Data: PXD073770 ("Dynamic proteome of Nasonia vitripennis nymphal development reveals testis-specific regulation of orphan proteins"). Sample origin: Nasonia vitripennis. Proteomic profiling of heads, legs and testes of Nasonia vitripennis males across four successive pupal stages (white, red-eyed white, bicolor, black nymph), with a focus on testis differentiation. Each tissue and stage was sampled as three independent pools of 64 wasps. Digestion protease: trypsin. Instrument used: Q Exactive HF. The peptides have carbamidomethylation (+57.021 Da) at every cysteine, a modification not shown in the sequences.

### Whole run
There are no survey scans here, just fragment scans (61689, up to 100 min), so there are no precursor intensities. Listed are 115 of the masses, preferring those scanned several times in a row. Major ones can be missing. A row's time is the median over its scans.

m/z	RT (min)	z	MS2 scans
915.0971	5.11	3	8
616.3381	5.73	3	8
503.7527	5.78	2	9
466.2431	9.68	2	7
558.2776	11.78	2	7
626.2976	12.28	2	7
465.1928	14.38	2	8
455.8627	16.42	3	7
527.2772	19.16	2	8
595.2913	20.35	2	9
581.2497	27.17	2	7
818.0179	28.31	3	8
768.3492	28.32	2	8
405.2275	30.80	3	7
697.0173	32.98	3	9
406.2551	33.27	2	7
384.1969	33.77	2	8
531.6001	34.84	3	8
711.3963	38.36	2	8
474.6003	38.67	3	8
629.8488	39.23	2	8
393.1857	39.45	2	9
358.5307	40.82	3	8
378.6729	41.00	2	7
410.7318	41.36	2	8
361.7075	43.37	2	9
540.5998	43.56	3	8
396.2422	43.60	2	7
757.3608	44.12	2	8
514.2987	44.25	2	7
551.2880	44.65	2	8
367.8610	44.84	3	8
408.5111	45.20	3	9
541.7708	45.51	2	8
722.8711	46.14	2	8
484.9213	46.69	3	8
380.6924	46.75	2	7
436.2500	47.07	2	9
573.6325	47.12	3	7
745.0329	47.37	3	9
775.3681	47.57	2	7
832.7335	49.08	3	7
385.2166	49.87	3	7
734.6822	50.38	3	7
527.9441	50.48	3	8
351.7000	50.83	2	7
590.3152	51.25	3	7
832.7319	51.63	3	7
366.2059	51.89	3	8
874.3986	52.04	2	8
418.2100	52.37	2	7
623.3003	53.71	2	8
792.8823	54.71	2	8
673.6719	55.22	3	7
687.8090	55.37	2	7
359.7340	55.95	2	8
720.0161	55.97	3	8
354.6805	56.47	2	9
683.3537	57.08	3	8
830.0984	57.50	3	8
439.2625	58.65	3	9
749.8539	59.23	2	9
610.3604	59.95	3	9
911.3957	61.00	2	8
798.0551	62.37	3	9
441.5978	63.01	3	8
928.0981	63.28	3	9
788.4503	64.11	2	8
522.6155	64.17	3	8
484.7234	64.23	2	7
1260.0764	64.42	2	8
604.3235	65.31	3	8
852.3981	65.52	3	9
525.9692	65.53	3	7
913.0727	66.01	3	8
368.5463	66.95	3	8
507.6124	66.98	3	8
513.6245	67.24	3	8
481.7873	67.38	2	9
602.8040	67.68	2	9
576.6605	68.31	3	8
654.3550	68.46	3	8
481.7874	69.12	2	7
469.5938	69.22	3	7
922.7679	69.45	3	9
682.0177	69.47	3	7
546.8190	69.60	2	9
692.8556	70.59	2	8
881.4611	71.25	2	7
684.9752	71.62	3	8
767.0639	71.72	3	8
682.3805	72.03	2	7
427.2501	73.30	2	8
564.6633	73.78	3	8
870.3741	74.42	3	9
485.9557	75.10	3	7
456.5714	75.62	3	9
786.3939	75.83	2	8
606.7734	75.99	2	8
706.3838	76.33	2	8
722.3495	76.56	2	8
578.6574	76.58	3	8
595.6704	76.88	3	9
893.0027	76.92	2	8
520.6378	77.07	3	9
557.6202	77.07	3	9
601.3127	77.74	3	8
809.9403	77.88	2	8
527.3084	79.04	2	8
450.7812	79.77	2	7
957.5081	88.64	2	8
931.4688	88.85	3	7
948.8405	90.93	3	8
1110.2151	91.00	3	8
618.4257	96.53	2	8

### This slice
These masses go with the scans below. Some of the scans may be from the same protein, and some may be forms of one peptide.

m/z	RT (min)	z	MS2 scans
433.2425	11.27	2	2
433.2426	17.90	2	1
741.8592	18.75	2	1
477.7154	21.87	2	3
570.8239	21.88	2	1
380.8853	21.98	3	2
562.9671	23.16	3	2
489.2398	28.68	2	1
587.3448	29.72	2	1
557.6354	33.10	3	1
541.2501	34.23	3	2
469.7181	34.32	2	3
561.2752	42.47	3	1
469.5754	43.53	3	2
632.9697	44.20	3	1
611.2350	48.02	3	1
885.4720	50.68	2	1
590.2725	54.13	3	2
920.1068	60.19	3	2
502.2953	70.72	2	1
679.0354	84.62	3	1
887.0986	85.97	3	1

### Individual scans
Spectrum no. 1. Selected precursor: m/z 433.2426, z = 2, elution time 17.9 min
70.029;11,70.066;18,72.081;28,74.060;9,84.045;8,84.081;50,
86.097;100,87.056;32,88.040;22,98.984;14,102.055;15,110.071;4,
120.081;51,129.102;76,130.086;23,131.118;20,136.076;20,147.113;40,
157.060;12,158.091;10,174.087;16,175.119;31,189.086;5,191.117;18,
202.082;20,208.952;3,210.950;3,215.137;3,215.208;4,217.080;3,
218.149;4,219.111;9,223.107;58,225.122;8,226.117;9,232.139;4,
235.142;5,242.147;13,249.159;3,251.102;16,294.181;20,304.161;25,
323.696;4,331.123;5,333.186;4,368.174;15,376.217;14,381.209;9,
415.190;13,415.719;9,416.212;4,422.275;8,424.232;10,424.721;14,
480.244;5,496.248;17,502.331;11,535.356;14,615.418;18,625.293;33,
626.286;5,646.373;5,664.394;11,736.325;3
Labelled peaks: immonium L/I at 86.097 | y1-H2O at 129.102 | immonium F at 120.081 | immonium K-NH3 at 84.081 | y1 at 147.113 | a1 at 87.056 | y1-NH3 at 130.086 | y2 at 294.181 | b2 at 202.082 | a2 at 174.087 | immonium E at 102.055 | p-NH3^2+ at 424.721 | y4 at 535.356 | y6^2+ at 376.217 | y5 at 664.394 | p-H2O^2+ at 424.232 | y3 at 422.275 | immonium E-H2O at 84.045 | b3 at 331.123 | y5-H2O^2+ at 323.696
Candidates, best first:
* NSEIKFK, probability 0.99

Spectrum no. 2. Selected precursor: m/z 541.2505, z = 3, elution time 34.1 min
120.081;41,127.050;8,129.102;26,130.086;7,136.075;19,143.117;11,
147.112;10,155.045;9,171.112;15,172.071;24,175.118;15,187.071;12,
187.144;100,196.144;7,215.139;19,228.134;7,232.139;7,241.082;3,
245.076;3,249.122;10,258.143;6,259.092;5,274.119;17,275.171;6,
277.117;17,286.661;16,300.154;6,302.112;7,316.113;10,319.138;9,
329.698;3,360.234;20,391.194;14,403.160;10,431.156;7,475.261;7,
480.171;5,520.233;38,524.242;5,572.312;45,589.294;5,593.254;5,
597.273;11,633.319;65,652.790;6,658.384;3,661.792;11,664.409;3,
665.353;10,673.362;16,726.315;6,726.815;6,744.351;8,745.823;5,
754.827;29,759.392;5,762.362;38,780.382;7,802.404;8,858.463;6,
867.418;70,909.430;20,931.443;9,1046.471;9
Labelled peaks: y5 at 572.312 | immonium F at 120.081 | y13^2+ at 754.827 | y1-H2O at 129.102 | y3 at 360.234 | y6 at 673.362 | y5^2+ at 286.661 | b2 at 171.112 | y11^2+ at 661.792 | y10^2+ at 597.273 | a2 at 143.117 | y1 at 147.112 | int GEE at 316.113 | y9 at 1046.471 | y8 at 931.443 | y7 at 802.404 | y1-NH3 at 130.086 | y4 at 475.261 | y11-H2O^2+ at 652.790 | b3 at 300.154 | y12^2+ isotope at 726.815 | y12^2+ at 726.315 | y13-H2O^2+ at 745.823
Candidates, best first:
* LGEEFDEETPDGRK, probability 0.99

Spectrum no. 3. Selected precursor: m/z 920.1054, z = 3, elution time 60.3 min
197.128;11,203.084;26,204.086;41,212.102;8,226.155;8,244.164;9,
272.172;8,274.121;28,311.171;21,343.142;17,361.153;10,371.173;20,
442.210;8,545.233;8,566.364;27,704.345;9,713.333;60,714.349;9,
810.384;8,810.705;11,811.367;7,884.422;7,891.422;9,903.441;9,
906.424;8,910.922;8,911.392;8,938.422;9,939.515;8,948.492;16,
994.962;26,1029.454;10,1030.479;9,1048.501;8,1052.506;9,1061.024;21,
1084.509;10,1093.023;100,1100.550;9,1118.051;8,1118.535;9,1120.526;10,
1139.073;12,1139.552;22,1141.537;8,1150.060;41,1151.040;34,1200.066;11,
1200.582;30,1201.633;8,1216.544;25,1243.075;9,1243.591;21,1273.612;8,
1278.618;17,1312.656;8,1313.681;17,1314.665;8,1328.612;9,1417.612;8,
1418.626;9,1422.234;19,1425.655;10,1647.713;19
Labelled peaks: y19^2+ at 1093.023 | y20^2+ at 1150.060 | b3 at 274.121 | y17^2+ at 994.962 | b2 at 203.084 | y10 at 1216.544 | int VNP at 311.171 | y19-CH4SO^2+ at 1061.024 | y14 at 1647.713 | b4-H2O at 343.142 | y23^2+ at 1278.618 | y19-NH3^2+ at 1084.509 | b4 at 361.153 | y22^2+ at 1243.075 | y12 isotope at 1418.626 | y8 at 1030.479 | y16^2+ at 938.422 | y20-CH4SO^2+ at 1118.051 | y12 at 1417.612 | b5-H2O at 442.210 | y9-H2O at 1141.537 | y16-CH4SO^2+ at 906.424
Candidates, best first:
* MAASVNPVIEVTENSGEYTM[Oxidation]KTQSR, probability 0.90

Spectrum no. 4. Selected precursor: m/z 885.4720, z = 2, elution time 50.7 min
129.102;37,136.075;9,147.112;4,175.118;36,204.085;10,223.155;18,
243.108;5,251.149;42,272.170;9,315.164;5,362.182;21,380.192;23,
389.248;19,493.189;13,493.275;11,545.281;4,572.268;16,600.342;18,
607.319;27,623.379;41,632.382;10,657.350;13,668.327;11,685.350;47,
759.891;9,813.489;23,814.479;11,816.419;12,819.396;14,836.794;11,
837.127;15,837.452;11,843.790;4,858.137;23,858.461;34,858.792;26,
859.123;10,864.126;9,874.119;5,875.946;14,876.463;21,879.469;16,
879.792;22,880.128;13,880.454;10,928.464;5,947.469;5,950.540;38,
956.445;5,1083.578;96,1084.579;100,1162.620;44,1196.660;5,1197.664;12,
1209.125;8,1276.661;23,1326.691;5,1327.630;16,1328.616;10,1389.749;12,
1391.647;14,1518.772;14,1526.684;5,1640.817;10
Labelled peaks: no ion series assigned
Candidates, best first: unknown
Several fragments fit a peptide of similar m/z: HLEINPDHPVIDTLR (2+), giving y1 at 175.118 | b2 at 251.149 | b3 at 380.192 | y3 at 389.248 | b4 at 493.275 | b5 at 607.319 | b7 at 819.396 | y8 at 950.540 | y10 at 1162.620 | y11 at 1276.661 | y12 at 1389.749

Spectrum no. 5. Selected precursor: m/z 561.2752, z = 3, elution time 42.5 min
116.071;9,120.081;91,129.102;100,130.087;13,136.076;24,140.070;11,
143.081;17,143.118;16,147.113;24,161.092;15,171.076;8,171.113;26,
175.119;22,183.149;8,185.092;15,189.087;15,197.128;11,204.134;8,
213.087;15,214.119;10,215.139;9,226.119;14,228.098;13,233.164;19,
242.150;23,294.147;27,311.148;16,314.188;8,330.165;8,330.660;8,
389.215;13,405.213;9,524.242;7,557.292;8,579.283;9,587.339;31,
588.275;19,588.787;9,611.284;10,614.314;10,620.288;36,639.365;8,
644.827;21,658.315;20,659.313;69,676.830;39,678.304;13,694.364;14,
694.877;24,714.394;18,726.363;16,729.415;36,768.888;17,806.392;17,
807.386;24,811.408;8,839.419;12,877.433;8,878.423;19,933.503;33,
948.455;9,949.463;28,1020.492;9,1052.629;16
Labelled peaks: y1-H2O at 129.102 | immonium F at 120.081 | y11^2+ at 676.830 | y10^2+ at 620.288 | y2 at 294.147 | y1 at 147.113 | y11-CH4SO^2+ at 644.827 | y12^2+ at 726.363 | y5^2+ at 311.148 | b2-H2O at 213.087 | y12-CH4SO^2+ at 694.364 | y1-NH3 at 130.087 | y6 at 678.304 | b7-H2O at 839.419 | y10-H2O^2+ at 611.284 | y6-CH4SO at 614.314 | b3 at 330.165 | y5-CH4SO at 557.292 | y4 at 524.242
Candidates, best first:
* ETVIEREFGPTEM[Oxidation]K, probability 0.99

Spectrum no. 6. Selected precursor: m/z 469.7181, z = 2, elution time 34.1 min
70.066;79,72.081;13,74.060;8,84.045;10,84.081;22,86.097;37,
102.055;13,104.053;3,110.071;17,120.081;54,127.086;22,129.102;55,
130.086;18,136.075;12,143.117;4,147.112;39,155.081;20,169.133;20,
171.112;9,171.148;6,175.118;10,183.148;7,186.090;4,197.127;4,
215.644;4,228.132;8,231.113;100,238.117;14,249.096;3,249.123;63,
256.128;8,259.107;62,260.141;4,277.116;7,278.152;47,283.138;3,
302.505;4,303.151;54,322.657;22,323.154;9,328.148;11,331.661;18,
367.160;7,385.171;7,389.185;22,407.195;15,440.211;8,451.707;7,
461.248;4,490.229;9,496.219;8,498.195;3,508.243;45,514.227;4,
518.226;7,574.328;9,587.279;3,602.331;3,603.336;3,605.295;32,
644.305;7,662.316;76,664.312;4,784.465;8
Labelled peaks: immonium P at 70.066 | y6 at 662.316 | a2 at 249.123 | b2-H2O at 259.107 | y1-H2O at 129.102 | y5^2+ at 303.151 | immonium F at 120.081 | y2 at 278.152 | y4 at 508.243 | y1 at 147.112 | y5 at 605.295 | immonium K-NH3 at 84.081 | y3-H2O at 389.185 | y6-H2O^2+ at 322.657 | int GP-CO at 127.086 | int GP at 155.081 | y1-NH3 at 130.086 | y6^2+ at 331.661 | y3 at 407.195 | int GPT-H2O at 238.117 | a1 at 102.055 | int PTE at 328.148 | immonium E-H2O at 84.045 | y4-H2O at 490.229 | int GPT at 256.128 | immonium T at 74.060 | y6-H2O at 644.305 | int GPTE at 385.171 | b2 at 277.116 | b5-H2O at 514.227 | y2-H2O at 260.141 | y5-H2O at 587.279 | immonium M at 104.053
Candidates, best first:
* EFGPTEMK, probability 0.99

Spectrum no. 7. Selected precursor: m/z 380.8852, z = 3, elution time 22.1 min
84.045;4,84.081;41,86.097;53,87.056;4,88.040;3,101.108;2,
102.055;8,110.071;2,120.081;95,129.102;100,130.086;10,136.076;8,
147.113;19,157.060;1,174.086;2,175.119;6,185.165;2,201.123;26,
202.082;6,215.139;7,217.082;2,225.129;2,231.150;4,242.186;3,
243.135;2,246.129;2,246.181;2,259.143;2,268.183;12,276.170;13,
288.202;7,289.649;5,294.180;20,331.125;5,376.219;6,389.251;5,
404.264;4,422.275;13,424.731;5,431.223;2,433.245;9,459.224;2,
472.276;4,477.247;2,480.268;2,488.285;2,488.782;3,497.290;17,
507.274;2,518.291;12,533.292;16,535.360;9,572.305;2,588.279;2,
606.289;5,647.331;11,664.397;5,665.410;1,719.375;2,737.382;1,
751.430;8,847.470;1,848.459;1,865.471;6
Compared with scan 1, the neutral mass is about 275.16 Da heavier. Shared peaks include that scan's y1, y2, y3, y4, y5 and y6^2+. Shifted by that mass: that scan's b2 to 477.247 (b4 here), b3 to 606.289 (b5 here).
Labelled peaks: y1-H2O at 129.102 | immonium F at 120.081 | immonium L/I at 86.097 | immonium K-NH3 at 84.081 | y2 at 294.180 | y1 at 147.113 | y8^2+ at 497.290 | y3 at 422.275 | b2 at 276.170 | y4^2+ at 268.183 | y1-NH3 at 130.086 | y7^2+ at 433.245 | y4 at 535.360 | y6 at 751.430 | immonium E at 102.055 | int EI-CO at 215.139 | int NS at 202.082 | y7 at 865.471 | y6^2+ at 376.219 | b5 at 606.289 | y5 at 664.397 | y7-NH3^2+ at 424.731 | int IKF at 389.251 | int NSE at 331.125 | immonium N at 87.056 | y3-H2O at 404.264 | immonium E-H2O at 84.045 | y8-NH3^2+ at 488.782 | int IK at 242.186 | int SE at 217.082 | int EI at 243.135 | b5-H2O at 588.279 | int NS-CO at 174.086 | b4 at 477.247 | immonium K at 101.108 | y8-H2O^2+ at 488.285 | b6 at 719.375 | b2-NH3 at 259.143 | b7 at 847.470 | y7-NH3 at 848.459
Candidates, best first:
* FKNSEIKFK, probability 0.99

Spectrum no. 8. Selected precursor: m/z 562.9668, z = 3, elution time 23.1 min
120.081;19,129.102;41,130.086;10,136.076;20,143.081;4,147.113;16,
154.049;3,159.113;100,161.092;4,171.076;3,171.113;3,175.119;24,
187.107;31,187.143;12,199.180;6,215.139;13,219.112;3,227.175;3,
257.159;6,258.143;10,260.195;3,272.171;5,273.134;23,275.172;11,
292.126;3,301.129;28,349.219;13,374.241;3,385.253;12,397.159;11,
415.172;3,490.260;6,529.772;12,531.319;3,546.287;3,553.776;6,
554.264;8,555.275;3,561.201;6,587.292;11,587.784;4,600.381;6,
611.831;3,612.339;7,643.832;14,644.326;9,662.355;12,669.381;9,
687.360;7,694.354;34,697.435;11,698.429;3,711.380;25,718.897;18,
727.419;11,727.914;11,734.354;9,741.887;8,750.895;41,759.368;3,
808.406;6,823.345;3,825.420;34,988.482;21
Labelled peaks: a2 at 159.113 | y1-H2O at 129.102 | y13^2+ at 750.895 | y12^2+ at 694.354 | b2 at 187.107 | y13-CH4SO^2+ at 718.897 | y1 at 147.113 | y11^2+ at 643.832 | y9^2+ at 529.772 | y12-CH4SO^2+ at 662.355 | y10^2+ at 587.292 | y2 at 275.172 | y1-NH3 at 130.086 | y2-NH3 at 258.143 | y13-H2O^2+ at 741.887 | y5 at 612.339 | y2-H2O at 257.159 | y11-CH4SO^2+ at 611.831 | y6 at 759.368 | y3 at 374.241
Candidates, best first:
* SVITLDGNKM[Oxidation]THVQK, probability 0.99

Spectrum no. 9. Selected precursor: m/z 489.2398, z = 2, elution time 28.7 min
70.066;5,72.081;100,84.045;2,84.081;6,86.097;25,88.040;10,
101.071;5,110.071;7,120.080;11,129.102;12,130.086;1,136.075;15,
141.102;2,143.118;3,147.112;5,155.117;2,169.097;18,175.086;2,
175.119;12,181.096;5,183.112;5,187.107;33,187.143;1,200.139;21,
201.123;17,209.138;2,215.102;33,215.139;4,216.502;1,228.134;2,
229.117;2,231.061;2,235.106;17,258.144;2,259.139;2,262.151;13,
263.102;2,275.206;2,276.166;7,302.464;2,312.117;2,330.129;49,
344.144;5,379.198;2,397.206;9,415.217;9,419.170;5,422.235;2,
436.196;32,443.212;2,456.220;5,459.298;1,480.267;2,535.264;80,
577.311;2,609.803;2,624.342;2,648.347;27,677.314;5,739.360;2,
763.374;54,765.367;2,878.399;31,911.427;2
Labelled peaks: immonium V at 72.081 | y4 at 535.264 | y6 at 763.374 | b3 at 330.129 | a2 at 187.107 | b2 at 215.102 | y3 at 436.196 | y7 at 878.399 | y5 at 648.347 | immonium L/I at 86.097 | int DI-CO at 201.123 | y1 at 175.119 | immonium D at 88.040 | a4 at 415.217 | y2 at 276.166 | y3-NH3 at 419.170 | int DDI at 344.144 | b3-H2O at 312.117 | b4 at 443.212 | int DD at 231.061 | y2-NH3 at 259.139 | int DI at 229.117
Candidates, best first:
* VDDIVCTR, probability 0.99

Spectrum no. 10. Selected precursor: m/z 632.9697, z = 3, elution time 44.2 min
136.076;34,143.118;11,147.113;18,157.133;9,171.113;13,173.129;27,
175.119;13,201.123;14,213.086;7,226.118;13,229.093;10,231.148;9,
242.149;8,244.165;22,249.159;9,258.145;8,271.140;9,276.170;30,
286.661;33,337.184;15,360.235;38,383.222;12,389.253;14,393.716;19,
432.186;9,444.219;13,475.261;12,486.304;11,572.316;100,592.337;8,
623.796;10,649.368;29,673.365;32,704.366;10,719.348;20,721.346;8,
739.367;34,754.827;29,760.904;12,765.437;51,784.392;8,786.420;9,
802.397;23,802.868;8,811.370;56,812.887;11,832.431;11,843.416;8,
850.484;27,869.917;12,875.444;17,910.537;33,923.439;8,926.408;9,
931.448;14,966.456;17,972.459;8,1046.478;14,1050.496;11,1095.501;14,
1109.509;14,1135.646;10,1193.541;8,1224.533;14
Compared with scan 2, the neutral mass is about 275.16 Da heavier. Recurring here: that scan's y4, y5, y5^2+, y6, y7, y8, y9 and y13^2+.
Labelled peaks: y5 at 572.316 | y14^2+ at 811.370 | y3 at 360.235 | y5^2+ at 286.661 | y6 at 673.365 | b2 at 276.170 | y13^2+ at 754.827 | y7 at 802.397 | y1 at 147.113 | b8 at 966.456 | y6^2+ at 337.184 | b10 at 1224.533 | y9 at 1046.478 | y8 at 931.448 | b3 at 389.253 | b9 at 1095.501 | int LG at 171.113 | y4 at 475.261 | int LG-CO at 143.118 | b6 at 704.366 | y10 at 1193.541 | y7-H2O at 784.392 | int PD at 213.086
Candidates, best first:
* FKLGEEFDEETPDGRK, probability 0.99

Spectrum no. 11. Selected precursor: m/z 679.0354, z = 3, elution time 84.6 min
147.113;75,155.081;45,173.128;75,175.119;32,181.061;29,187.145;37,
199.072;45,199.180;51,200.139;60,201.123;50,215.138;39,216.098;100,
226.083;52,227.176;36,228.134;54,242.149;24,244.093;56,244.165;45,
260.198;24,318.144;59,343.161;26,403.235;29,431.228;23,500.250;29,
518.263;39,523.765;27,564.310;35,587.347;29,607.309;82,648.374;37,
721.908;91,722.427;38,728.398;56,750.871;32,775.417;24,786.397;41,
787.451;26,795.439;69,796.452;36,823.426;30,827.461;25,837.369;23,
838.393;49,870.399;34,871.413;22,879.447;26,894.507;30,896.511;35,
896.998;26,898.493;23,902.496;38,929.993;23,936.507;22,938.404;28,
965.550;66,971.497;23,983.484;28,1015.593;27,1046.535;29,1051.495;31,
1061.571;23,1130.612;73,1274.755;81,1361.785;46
Labelled peaks: a2 at 216.098 | y11 at 1274.755 | y1 at 147.113 | y6 at 795.439 | y8 at 965.550 | int PGY at 318.144 | b2 at 244.093 | b2-H2O at 226.083 | y12 at 1361.785 | y2 at 244.165 | int PGYLS at 518.263 | y5 at 648.374 | y16^2+ at 896.511 | y7 at 894.507 | y4-H2O^2+ at 242.149 | b9 at 971.497 | int PGYL at 431.228
Candidates, best first:
* NEPGYLSPLVAVFFEKPK, probability 0.99

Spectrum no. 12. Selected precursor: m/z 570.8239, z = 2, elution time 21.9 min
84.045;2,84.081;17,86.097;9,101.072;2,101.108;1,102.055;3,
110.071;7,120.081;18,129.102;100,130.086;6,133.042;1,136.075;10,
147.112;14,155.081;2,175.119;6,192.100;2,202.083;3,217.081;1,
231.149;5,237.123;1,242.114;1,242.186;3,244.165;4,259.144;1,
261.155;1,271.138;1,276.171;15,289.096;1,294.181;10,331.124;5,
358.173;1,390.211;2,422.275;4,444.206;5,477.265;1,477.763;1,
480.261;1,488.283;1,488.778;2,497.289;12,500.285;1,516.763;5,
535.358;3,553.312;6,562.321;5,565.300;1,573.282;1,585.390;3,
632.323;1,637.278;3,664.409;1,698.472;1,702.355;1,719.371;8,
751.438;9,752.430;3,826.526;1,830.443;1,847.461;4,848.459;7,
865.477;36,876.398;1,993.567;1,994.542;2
Same neutral mass as scan 7, at another charge and at about the same time. The peaks in common include that scan's y1, y2, y3, y4, y5, y6, y7 and y8^2+.
Labelled peaks: y1-H2O at 129.102 | y7 at 865.477 | immonium F at 120.081 | immonium K-NH3 at 84.081 | b2 at 276.171 | y1 at 147.112 | y8^2+ at 497.289 | y2 at 294.181 | immonium L/I at 86.097 | y6 at 751.438 | b6 at 719.371 | y7-NH3 at 848.459 | y1-NH3 at 130.086 | int NSE at 331.124 | int NSEI at 444.206 | b7 at 847.461 | y3 at 422.275 | int NS at 202.083 | int IK at 242.186 | immonium E at 102.055 | y4 at 535.358 | b3 at 390.211 | immonium E-H2O at 84.045 | y8-NH3^2+ at 488.778 | b8 at 994.542 | b6-NH3 at 702.355 | immonium K at 101.108 | y8-H2O^2+ at 488.283 | y5 at 664.409 | b7-NH3 at 830.443 | y8 at 993.567 | int SE at 217.081 | b2-NH3 at 259.144
Candidates, best first:
* FKNSEIKFK, probability 0.99

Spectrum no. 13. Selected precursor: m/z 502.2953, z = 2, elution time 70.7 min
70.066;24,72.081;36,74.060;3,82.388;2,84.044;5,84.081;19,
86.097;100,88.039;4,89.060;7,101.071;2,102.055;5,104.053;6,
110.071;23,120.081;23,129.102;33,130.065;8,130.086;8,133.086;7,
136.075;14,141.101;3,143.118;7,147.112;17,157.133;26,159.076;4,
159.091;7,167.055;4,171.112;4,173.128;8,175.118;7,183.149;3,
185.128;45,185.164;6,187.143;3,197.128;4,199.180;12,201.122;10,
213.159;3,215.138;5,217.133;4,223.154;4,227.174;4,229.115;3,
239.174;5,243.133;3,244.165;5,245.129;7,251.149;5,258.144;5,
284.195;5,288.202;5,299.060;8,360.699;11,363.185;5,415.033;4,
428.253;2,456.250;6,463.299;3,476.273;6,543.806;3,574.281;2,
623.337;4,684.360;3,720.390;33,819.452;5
Labelled peaks: immonium L/I at 86.097 | b2 at 185.128 | immonium V at 72.081 | y6 at 720.390 | y1-H2O at 129.102 | a2 at 157.133 | immonium P at 70.066 | immonium F at 120.081 | immonium K-NH3 at 84.081 | y1 at 147.112 | y6^2+ at 360.699 | int LS at 201.122 | int LS-CO at 173.128 | y1-NH3 at 130.086 | int PF at 245.129 | y4 at 476.273 | int LV-CO at 185.164 | y7 at 819.452 | y3 at 363.185 | immonium E at 102.055 | immonium E-H2O at 84.044 | b3 at 284.195 | y2-H2O at 258.144 | int PF-CO at 217.133 | y5 at 623.337 | int VP at 197.128 | int LV at 213.159 | int PFLSE at 574.281
Candidates, best first:
* ALVPFLSEK, probability 0.99

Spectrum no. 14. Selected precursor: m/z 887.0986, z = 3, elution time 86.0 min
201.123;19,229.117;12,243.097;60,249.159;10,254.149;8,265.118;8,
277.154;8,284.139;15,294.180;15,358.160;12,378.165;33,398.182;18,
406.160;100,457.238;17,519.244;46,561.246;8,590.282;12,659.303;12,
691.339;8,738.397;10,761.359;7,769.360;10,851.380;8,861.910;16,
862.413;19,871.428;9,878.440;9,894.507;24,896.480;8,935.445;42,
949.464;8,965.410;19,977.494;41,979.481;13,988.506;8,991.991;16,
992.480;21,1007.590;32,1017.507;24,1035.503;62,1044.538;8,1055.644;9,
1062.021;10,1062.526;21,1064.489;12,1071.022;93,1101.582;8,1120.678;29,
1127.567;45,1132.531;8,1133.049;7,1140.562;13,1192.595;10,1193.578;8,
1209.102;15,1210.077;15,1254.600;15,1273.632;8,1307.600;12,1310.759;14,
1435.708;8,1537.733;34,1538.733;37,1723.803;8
Labelled peaks: b3 at 406.160 | y18^2+ at 1071.022 | y17^2+ at 1035.503 | b2 at 243.097 | b4 at 519.244 | y19^2+ at 1127.567 | y15^2+ at 935.445 | a3 at 378.165 | y18-NH3^2+ at 1062.526 | int SI at 201.123 | y7 at 965.410 | y14^2+ isotope at 862.413 | y3 at 457.238 | y16^2+ at 991.991 | y14^2+ at 861.910 | y2 at 294.180 | y20^2+ at 1209.102 | b6-H2O at 659.303 | b5 at 590.282 | y8 at 1064.489 | y10 at 1307.600 | y9 at 1192.595 | y18-H2O^2+ at 1062.021 | y6 at 851.380 | y2-NH3 at 277.154 | y21^2+ at 1273.632 | y5 at 691.339 | y11 at 1435.708
Candidates, best first:
* [Acetyl]-AEYLASIFGTEKDKVNCSFYFK, probability 0.99
Further peaks fit a co-eluting peptide: KEPVGVVGQIIPWNYPIMMTAWK (3+), giving b9 at 894.507 | y8 at 977.494 | b10 at 1007.590 | b11 at 1120.678 | y9 at 1140.562 | y10 at 1254.600 | y12 at 1537.733

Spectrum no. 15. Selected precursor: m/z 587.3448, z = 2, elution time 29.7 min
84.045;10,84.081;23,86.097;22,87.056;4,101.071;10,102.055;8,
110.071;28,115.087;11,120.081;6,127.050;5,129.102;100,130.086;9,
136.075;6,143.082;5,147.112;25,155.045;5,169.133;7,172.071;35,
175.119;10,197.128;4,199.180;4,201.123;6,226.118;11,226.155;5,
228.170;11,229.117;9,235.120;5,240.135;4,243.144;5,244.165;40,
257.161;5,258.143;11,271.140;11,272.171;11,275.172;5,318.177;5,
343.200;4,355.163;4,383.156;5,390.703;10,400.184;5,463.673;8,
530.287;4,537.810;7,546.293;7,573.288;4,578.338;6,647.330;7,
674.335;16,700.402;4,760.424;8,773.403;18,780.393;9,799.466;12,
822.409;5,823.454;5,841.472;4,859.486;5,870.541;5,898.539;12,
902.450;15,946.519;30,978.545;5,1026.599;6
Labelled peaks: y1-H2O at 129.102 | y9 at 946.519 | y1 at 147.112 | immonium K-NH3 at 84.081 | immonium L/I at 86.097 | b2 at 228.170 | y1-NH3 at 130.086 | y7 at 760.424 | y6 at 647.330 | y10^2+ at 537.810 | y5 at 546.293 | p-H2O^2+ at 578.338 | y8 at 859.486 | y3 at 318.177 | y2-H2O at 243.144 | y8-H2O at 841.472 | immonium N at 87.056
Candidates, best first:
* VKSVITLDGNK, probability 0.99
Further peaks fit a co-eluting peptide: GNVEVTVDDPK (2+), giving b2 at 172.071 | y2 at 244.165 | b3 at 271.140 | b4 at 400.184 | y5 at 573.288 | y6 at 674.335 | y7 at 773.403 | y8 at 902.450

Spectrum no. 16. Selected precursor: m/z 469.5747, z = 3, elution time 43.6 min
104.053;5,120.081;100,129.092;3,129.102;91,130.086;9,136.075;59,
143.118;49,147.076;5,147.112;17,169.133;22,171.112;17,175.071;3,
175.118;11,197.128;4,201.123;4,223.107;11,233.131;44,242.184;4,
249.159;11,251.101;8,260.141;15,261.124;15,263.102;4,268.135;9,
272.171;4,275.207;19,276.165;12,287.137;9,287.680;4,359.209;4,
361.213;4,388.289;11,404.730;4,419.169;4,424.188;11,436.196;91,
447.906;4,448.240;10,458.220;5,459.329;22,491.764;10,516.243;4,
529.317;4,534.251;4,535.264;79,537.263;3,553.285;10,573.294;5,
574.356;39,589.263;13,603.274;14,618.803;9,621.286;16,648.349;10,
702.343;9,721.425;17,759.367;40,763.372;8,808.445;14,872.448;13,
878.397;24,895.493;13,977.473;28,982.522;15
Compared with scan 9, the neutral mass is about 429.24 Da heavier. Recurring here: scan 9's y1, y2, y3, y4, y5, y6 and y7. Moved by the same mass: that scan's b3 to 759.367 (b7 here), b4 to 872.448 (b8 here).
Labelled peaks: y3 at 436.196 | y4 at 535.264 | a2 at 143.118 | b7 at 759.367 | y8 at 977.473 | y7 at 878.397 | b2 at 171.112 | b8 at 872.448 | y2 at 276.165 | y1 at 175.118 | y5 at 648.349 | y9^2+ at 553.285 | y4^2+ at 268.135 | y10^2+ at 618.803 | y6 at 763.372 | immonium M at 104.053 | int KVDD at 458.220 | y3-NH3 at 419.169 | int VMK at 359.209 | b5 at 529.317
Candidates, best first:
* AVMKVDDIVCTR, probability 0.99
Further peaks fit a co-eluting peptide: M[Oxidation]LYSSSFDALKK (3+), giving y1 at 147.112 | b2 at 261.124 | y2 at 275.207 | y3 at 388.289 | b3 at 424.188 | y4 at 459.329 | y5 at 574.356 | y6 at 721.425 | y9 at 982.522

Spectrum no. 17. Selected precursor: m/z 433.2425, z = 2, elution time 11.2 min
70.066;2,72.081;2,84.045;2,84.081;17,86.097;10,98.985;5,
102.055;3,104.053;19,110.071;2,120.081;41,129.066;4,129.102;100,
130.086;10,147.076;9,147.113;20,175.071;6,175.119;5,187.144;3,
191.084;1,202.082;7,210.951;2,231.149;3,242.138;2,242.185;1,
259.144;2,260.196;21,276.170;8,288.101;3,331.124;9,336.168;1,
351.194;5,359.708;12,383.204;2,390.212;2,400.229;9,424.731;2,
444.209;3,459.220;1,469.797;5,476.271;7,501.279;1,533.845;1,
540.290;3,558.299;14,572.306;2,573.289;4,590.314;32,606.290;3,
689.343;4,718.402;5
Compared with scan 12, the neutral mass is about 275.16 Da lighter. Recurring here: scan 12's b2, b3 and y1. Shifted by that mass, divided by the ion's charge: scan 12's y4 to 260.196 (y2 here), y6 to 476.271 (y4 here), y7 to 590.314 (y5 here), y8 to 718.402 (y6 here), y8^2+ to 359.708 (y6^2+ here).
Labelled peaks: y1-H2O at 129.102 | immonium F at 120.081 | y5 at 590.314 | y2 at 260.196 | y1 at 147.113 | immonium K-NH3 at 84.081 | y6^2+ at 359.708 | y1-NH3 at 130.086 | immonium L/I at 86.097 | int NSE at 331.124 | b2 at 276.170 | int NS at 202.082 | y4 at 476.271 | y6 at 718.402 | y6-NH3^2+ at 351.194 | y5-NH3 at 573.289 | immonium E at 102.055 | b5 at 606.290 | int NSEI at 444.209 | b2-NH3 at 259.144 | p-NH3^2+ at 424.731 | immonium E-H2O at 84.045 | y5-H2O at 572.306 | b3 at 390.212 | y2-H2O at 242.185 | int KNSE at 459.220
Candidates, best first:
* FKNSEIK, probability 0.99
Further peaks fit a co-eluting peptide: SSMGTPQR (2+), giving b2 at 175.071 | y1 at 175.119 | y3 at 400.229 | y4 at 501.279 | y5 at 558.299 | y6 at 689.343

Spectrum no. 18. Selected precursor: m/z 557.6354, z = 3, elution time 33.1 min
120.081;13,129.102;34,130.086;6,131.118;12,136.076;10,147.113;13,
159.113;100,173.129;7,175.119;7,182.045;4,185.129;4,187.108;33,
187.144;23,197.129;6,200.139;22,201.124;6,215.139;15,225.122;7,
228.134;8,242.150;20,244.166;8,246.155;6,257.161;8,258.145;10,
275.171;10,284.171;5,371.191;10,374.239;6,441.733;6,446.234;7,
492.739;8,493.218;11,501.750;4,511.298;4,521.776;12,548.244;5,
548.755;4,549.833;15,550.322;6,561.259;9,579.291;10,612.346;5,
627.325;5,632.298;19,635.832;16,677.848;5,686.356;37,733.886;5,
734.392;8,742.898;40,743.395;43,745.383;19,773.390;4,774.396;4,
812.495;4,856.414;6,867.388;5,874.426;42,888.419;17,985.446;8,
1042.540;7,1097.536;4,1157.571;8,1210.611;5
Compared with scan 8, this peptide measures about 15.99 Da lighter. Shared peaks include that scan's b2, y1, y2, y3 and y5. Shifted by that mass, divided by the ion's charge: scan 8's y9^2+ to 521.776, y10^2+ to 579.291, y11^2+ to 635.832, y12^2+ to 686.356, y13^2+ to 742.898.
Labelled peaks: a2 at 159.113 | y13^2+ isotope at 743.395 | y13^2+ at 742.898 | y12^2+ at 686.356 | y1-H2O at 129.102 | b2 at 187.108 | int IT-CO at 187.144 | int VQ-CO at 200.139 | y11^2+ at 635.832 | int IT at 215.139 | y1 at 147.113 | y9^2+ at 521.776 | y10^2+ at 579.291 | y2 at 275.171 | y2-NH3 at 258.145 | y10 at 1157.571 | y13-H2O^2+ isotope at 734.392 | int VQ at 228.134 | y2-H2O at 257.161 | y9 at 1042.540 | int IT-H2O at 197.129 | y1-NH3 at 130.086 | y3 at 374.239 | y13-H2O^2+ at 733.886 | y5 at 612.346 | y12-NH3^2+ at 677.848 | y4 at 511.298
Candidates, best first:
* SVITLDGNKMTHVQK, probability 0.99
Further peaks fit a co-eluting peptide: LQELADAEAR (2+), giving y1 at 175.119 | b2 at 242.150 | y2 at 246.155 | b3 at 371.191 | y4 at 446.234 | y5 at 561.259 | y6 at 632.298 | y7 at 745.383 | y8 at 874.426

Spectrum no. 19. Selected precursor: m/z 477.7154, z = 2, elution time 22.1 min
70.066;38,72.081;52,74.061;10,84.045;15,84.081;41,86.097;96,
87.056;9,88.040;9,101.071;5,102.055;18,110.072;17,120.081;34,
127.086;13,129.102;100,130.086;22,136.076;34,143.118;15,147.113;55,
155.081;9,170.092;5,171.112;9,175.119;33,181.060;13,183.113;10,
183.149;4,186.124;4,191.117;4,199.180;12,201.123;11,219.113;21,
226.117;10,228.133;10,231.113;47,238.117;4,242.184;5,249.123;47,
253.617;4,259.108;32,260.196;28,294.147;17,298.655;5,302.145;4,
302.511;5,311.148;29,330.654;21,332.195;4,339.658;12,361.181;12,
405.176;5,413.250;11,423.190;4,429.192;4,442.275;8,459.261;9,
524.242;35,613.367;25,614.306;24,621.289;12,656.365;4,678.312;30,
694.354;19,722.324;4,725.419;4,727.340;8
Relative to scan 6, the neutral mass is about 15.99 Da heavier. The peaks in common include that scan's y1. Moved by the same mass, divided by the ion's charge: scan 6's y2 to 294.147, y3 to 423.190, y4 to 524.242, y5 to 621.289, y5^2+ to 311.148.
Labelled peaks: y1-H2O at 129.102 | y1 at 147.113 | a2 at 249.123 | immonium K-NH3 at 84.081 | immonium P at 70.066 | y4 at 524.242 | immonium F at 120.081 | b2-H2O at 259.108 | y6 at 678.312 | y5^2+ at 311.148 | y1-NH3 at 130.086 | y6-H2O^2+ at 330.654 | a1 at 102.055 | y2 at 294.147 | immonium E-H2O at 84.045 | y6^2+ at 339.658 | y5 at 621.289 | immonium T at 74.061 | y3-H2O at 405.176 | y4-H2O^2+ at 253.617 | y5-H2O^2+ at 302.145 | y3 at 423.190
Candidates, best first:
* EFGPTEM[Oxidation]K, probability 0.99

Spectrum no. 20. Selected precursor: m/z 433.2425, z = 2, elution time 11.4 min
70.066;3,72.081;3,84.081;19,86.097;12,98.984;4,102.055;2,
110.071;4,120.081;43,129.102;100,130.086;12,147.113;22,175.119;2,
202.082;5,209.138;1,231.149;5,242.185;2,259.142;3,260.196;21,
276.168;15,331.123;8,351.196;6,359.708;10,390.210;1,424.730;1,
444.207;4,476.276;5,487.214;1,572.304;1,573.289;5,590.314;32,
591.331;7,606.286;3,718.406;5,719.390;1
Same precursor as scan 17 and at about the same time. Recurring here: scan 17's b3, b5, y1, y2, y4, y5, y6 and y6^2+.
Labelled peaks: y1-H2O at 129.102 | immonium F at 120.081 | y5 at 590.314 | y1 at 147.113 | y2 at 260.196 | immonium K-NH3 at 84.081 | b2 at 276.168 | y1-NH3 at 130.086 | immonium L/I at 86.097 | y6^2+ at 359.708 | int NSE at 331.123 | y6-NH3^2+ at 351.196 | int NS at 202.082 | y4 at 476.276 | y5-NH3 at 573.289 | y6 at 718.406 | int NSEI at 444.207 | b5 at 606.286 | b2-NH3 at 259.142 | y2-H2O at 242.185 | immonium E at 102.055 | p-NH3^2+ at 424.730 | b3 at 390.210 | y5-H2O at 572.304
Candidates, best first:
* FKNSEIK, probability 0.99

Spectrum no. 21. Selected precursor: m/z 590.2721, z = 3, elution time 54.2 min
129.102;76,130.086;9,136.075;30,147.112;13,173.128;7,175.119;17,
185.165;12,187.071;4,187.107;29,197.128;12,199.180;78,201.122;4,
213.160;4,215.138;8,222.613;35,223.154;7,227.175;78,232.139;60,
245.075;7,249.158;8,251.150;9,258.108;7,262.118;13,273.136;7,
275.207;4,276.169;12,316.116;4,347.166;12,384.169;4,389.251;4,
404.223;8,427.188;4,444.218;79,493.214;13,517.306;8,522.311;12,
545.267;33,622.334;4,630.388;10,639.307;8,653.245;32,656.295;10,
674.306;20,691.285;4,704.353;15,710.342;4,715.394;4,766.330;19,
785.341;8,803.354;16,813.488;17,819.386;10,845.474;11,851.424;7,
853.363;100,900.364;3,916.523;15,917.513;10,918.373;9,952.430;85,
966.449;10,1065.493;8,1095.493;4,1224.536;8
Against scan 10, this peptide measures about 128.09 Da lighter. Recurring here: that scan's b2, b3, b6, b8, b9 and b10. Moved by the same mass, divided by the ion's charge: that scan's y3 to 232.139 (y2 here), y4 to 347.166 (y3 here), y5 to 444.218 (y4 here), y5^2+ to 222.613 (y4^2+ here), y6 to 545.267 (y5 here).
Labelled peaks: y4 at 444.218 | y2 at 232.139 | y4^2+ at 222.613 | y5 at 545.267 | y6 at 674.306 | y1 at 175.119 | y7 at 803.354 | b6 at 704.353 | y3 at 347.166 | b2 at 276.169 | b8 at 966.449 | y6-H2O at 656.295 | y8 at 918.373 | b10 at 1224.536 | y7-H2O at 785.341 | y5^2+ at 273.136 | b7 at 851.424 | b3 at 389.251 | b9 at 1095.493 | y4-NH3 at 427.188 | y8-H2O at 900.364
Candidates, best first:
* FKLGEEFDEETPDGR, probability 0.98
Further peaks fit a co-eluting peptide: LLVSLCCASR (2+), giving b2 at 227.175 | y4 at 493.214 | y5 at 653.245 | y6 at 766.330 | y7 at 853.363 | y8 at 952.430

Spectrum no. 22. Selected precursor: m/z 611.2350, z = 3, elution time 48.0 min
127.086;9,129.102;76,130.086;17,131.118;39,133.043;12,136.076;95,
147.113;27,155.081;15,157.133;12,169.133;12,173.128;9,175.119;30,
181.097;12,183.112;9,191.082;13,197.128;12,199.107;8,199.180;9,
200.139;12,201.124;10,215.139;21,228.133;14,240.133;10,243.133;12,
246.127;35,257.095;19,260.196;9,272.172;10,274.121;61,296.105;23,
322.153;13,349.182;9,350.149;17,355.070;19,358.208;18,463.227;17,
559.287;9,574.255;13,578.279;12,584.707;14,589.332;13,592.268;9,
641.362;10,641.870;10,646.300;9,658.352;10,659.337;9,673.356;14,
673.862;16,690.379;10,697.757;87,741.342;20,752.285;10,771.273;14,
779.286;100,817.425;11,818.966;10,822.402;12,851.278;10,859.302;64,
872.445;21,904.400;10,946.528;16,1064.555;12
Labelled peaks: no ion series assigned
Candidates, best first: not identified

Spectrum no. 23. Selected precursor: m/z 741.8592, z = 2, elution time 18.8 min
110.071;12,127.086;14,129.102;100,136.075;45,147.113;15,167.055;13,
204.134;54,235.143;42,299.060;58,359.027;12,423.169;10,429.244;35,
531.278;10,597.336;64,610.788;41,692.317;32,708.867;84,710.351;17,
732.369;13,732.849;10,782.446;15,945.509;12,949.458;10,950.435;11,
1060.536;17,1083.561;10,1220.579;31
Labelled peaks: y1-H2O at 129.102 | y6 at 597.336 | y2 at 204.134 | immonium Y at 136.075 | a2 at 235.143 | y11^2+ at 610.788 | y4 at 429.244 | y12^2+ at 692.317 | y11 at 1220.579 | y10 at 1060.536 | y8 at 782.446 | y1 at 147.113 | y9 at 945.509 | p-H2O^2+ at 732.849 | b3 at 423.169
Candidates, best first:
* VYCDYGKPAPQGK, probability 0.99

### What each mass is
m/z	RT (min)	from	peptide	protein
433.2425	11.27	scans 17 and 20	FKNSEIK	Fatty acid-binding protein, muscle (A0A7M7G8K8)
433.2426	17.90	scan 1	NSEIKFK	Fatty acid-binding protein, muscle (A0A7M7G8K8)
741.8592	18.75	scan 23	VYCDYGKPAPQGK	Sodium/potassium-transporting ATPase subunit beta-2 (A0A7M7G561)
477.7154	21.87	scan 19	EFGPTEM[Oxidation]K	Fatty acid-binding protein, muscle (A0A7M7G8K8)
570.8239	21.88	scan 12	FKNSEIKFK	Fatty acid-binding protein, muscle (A0A7M7G8K8)
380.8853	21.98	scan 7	FKNSEIKFK	Fatty acid-binding protein, muscle (A0A7M7G8K8)
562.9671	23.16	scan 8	SVITLDGNKM[Oxidation]THVQK	Fatty acid-binding protein, muscle (A0A7M7G8K8)
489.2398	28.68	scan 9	VDDIVCTR	Fatty acid-binding protein, muscle (A0A7M7G8K8)
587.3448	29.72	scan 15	VKSVITLDGNK	Fatty acid-binding protein, muscle (A0A7M7G8K8)
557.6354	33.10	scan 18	SVITLDGNKMTHVQK	Fatty acid-binding protein, muscle (A0A7M7G8K8)
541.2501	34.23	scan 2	LGEEFDEETPDGRK	Fatty acid-binding protein, muscle (A0A7M7G8K8)
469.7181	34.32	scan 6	EFGPTEMK	Fatty acid-binding protein, muscle (A0A7M7G8K8)
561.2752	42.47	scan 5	ETVIEREFGPTEM[Oxidation]K	Fatty acid-binding protein, muscle (A0A7M7G8K8)
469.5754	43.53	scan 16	AVMKVDDIVCTR	Fatty acid-binding protein, muscle (A0A7M7G8K8)
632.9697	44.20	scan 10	FKLGEEFDEETPDGRK	Fatty acid-binding protein, muscle (A0A7M7G8K8)
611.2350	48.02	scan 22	unknown	-
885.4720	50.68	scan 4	unknown	-
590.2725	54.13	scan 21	FKLGEEFDEETPDGR	Fatty acid-binding protein, muscle (A0A7M7G8K8)
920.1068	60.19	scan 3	MAASVNPVIEVTENSGEYTM[Oxidation]KTQSR	Fatty acid-binding protein, muscle (A0A7M7G8K8)
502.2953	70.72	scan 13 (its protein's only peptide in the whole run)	ALVPFLSEK	Proteasome activator complex subunit 4 (A0A7M7QRA0) (rests on one peptide)
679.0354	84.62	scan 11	NEPGYLSPLVAVFFEKPK	Sodium/potassium-transporting ATPase subunit beta-2 (A0A7M7G561)
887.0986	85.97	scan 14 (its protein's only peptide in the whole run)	[Acetyl]-AEYLASIFGTEKDKVNCSFYFK	Splicing factor U2af 38 kDa subunit (A0A7M7G7I2) (rests on one peptide)

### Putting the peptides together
- Scans 1, 2, 3, 5, 6, 7, 8, 9, 10, 12, 15, 16, 17, 18, 19, 20 and 21: 13 peptides of Fatty acid-binding protein, muscle (100120312, A0A7M7G8K8). These scans cover residues 33-97 and 101-126 of its 132 residues.
- Scans 11 and 23: 2 peptides of Sodium/potassium-transporting ATPase subunit beta-2 (100120521, A0A7M7G561). These scans cover residues 144-156 and 262-279 of its 313 residues.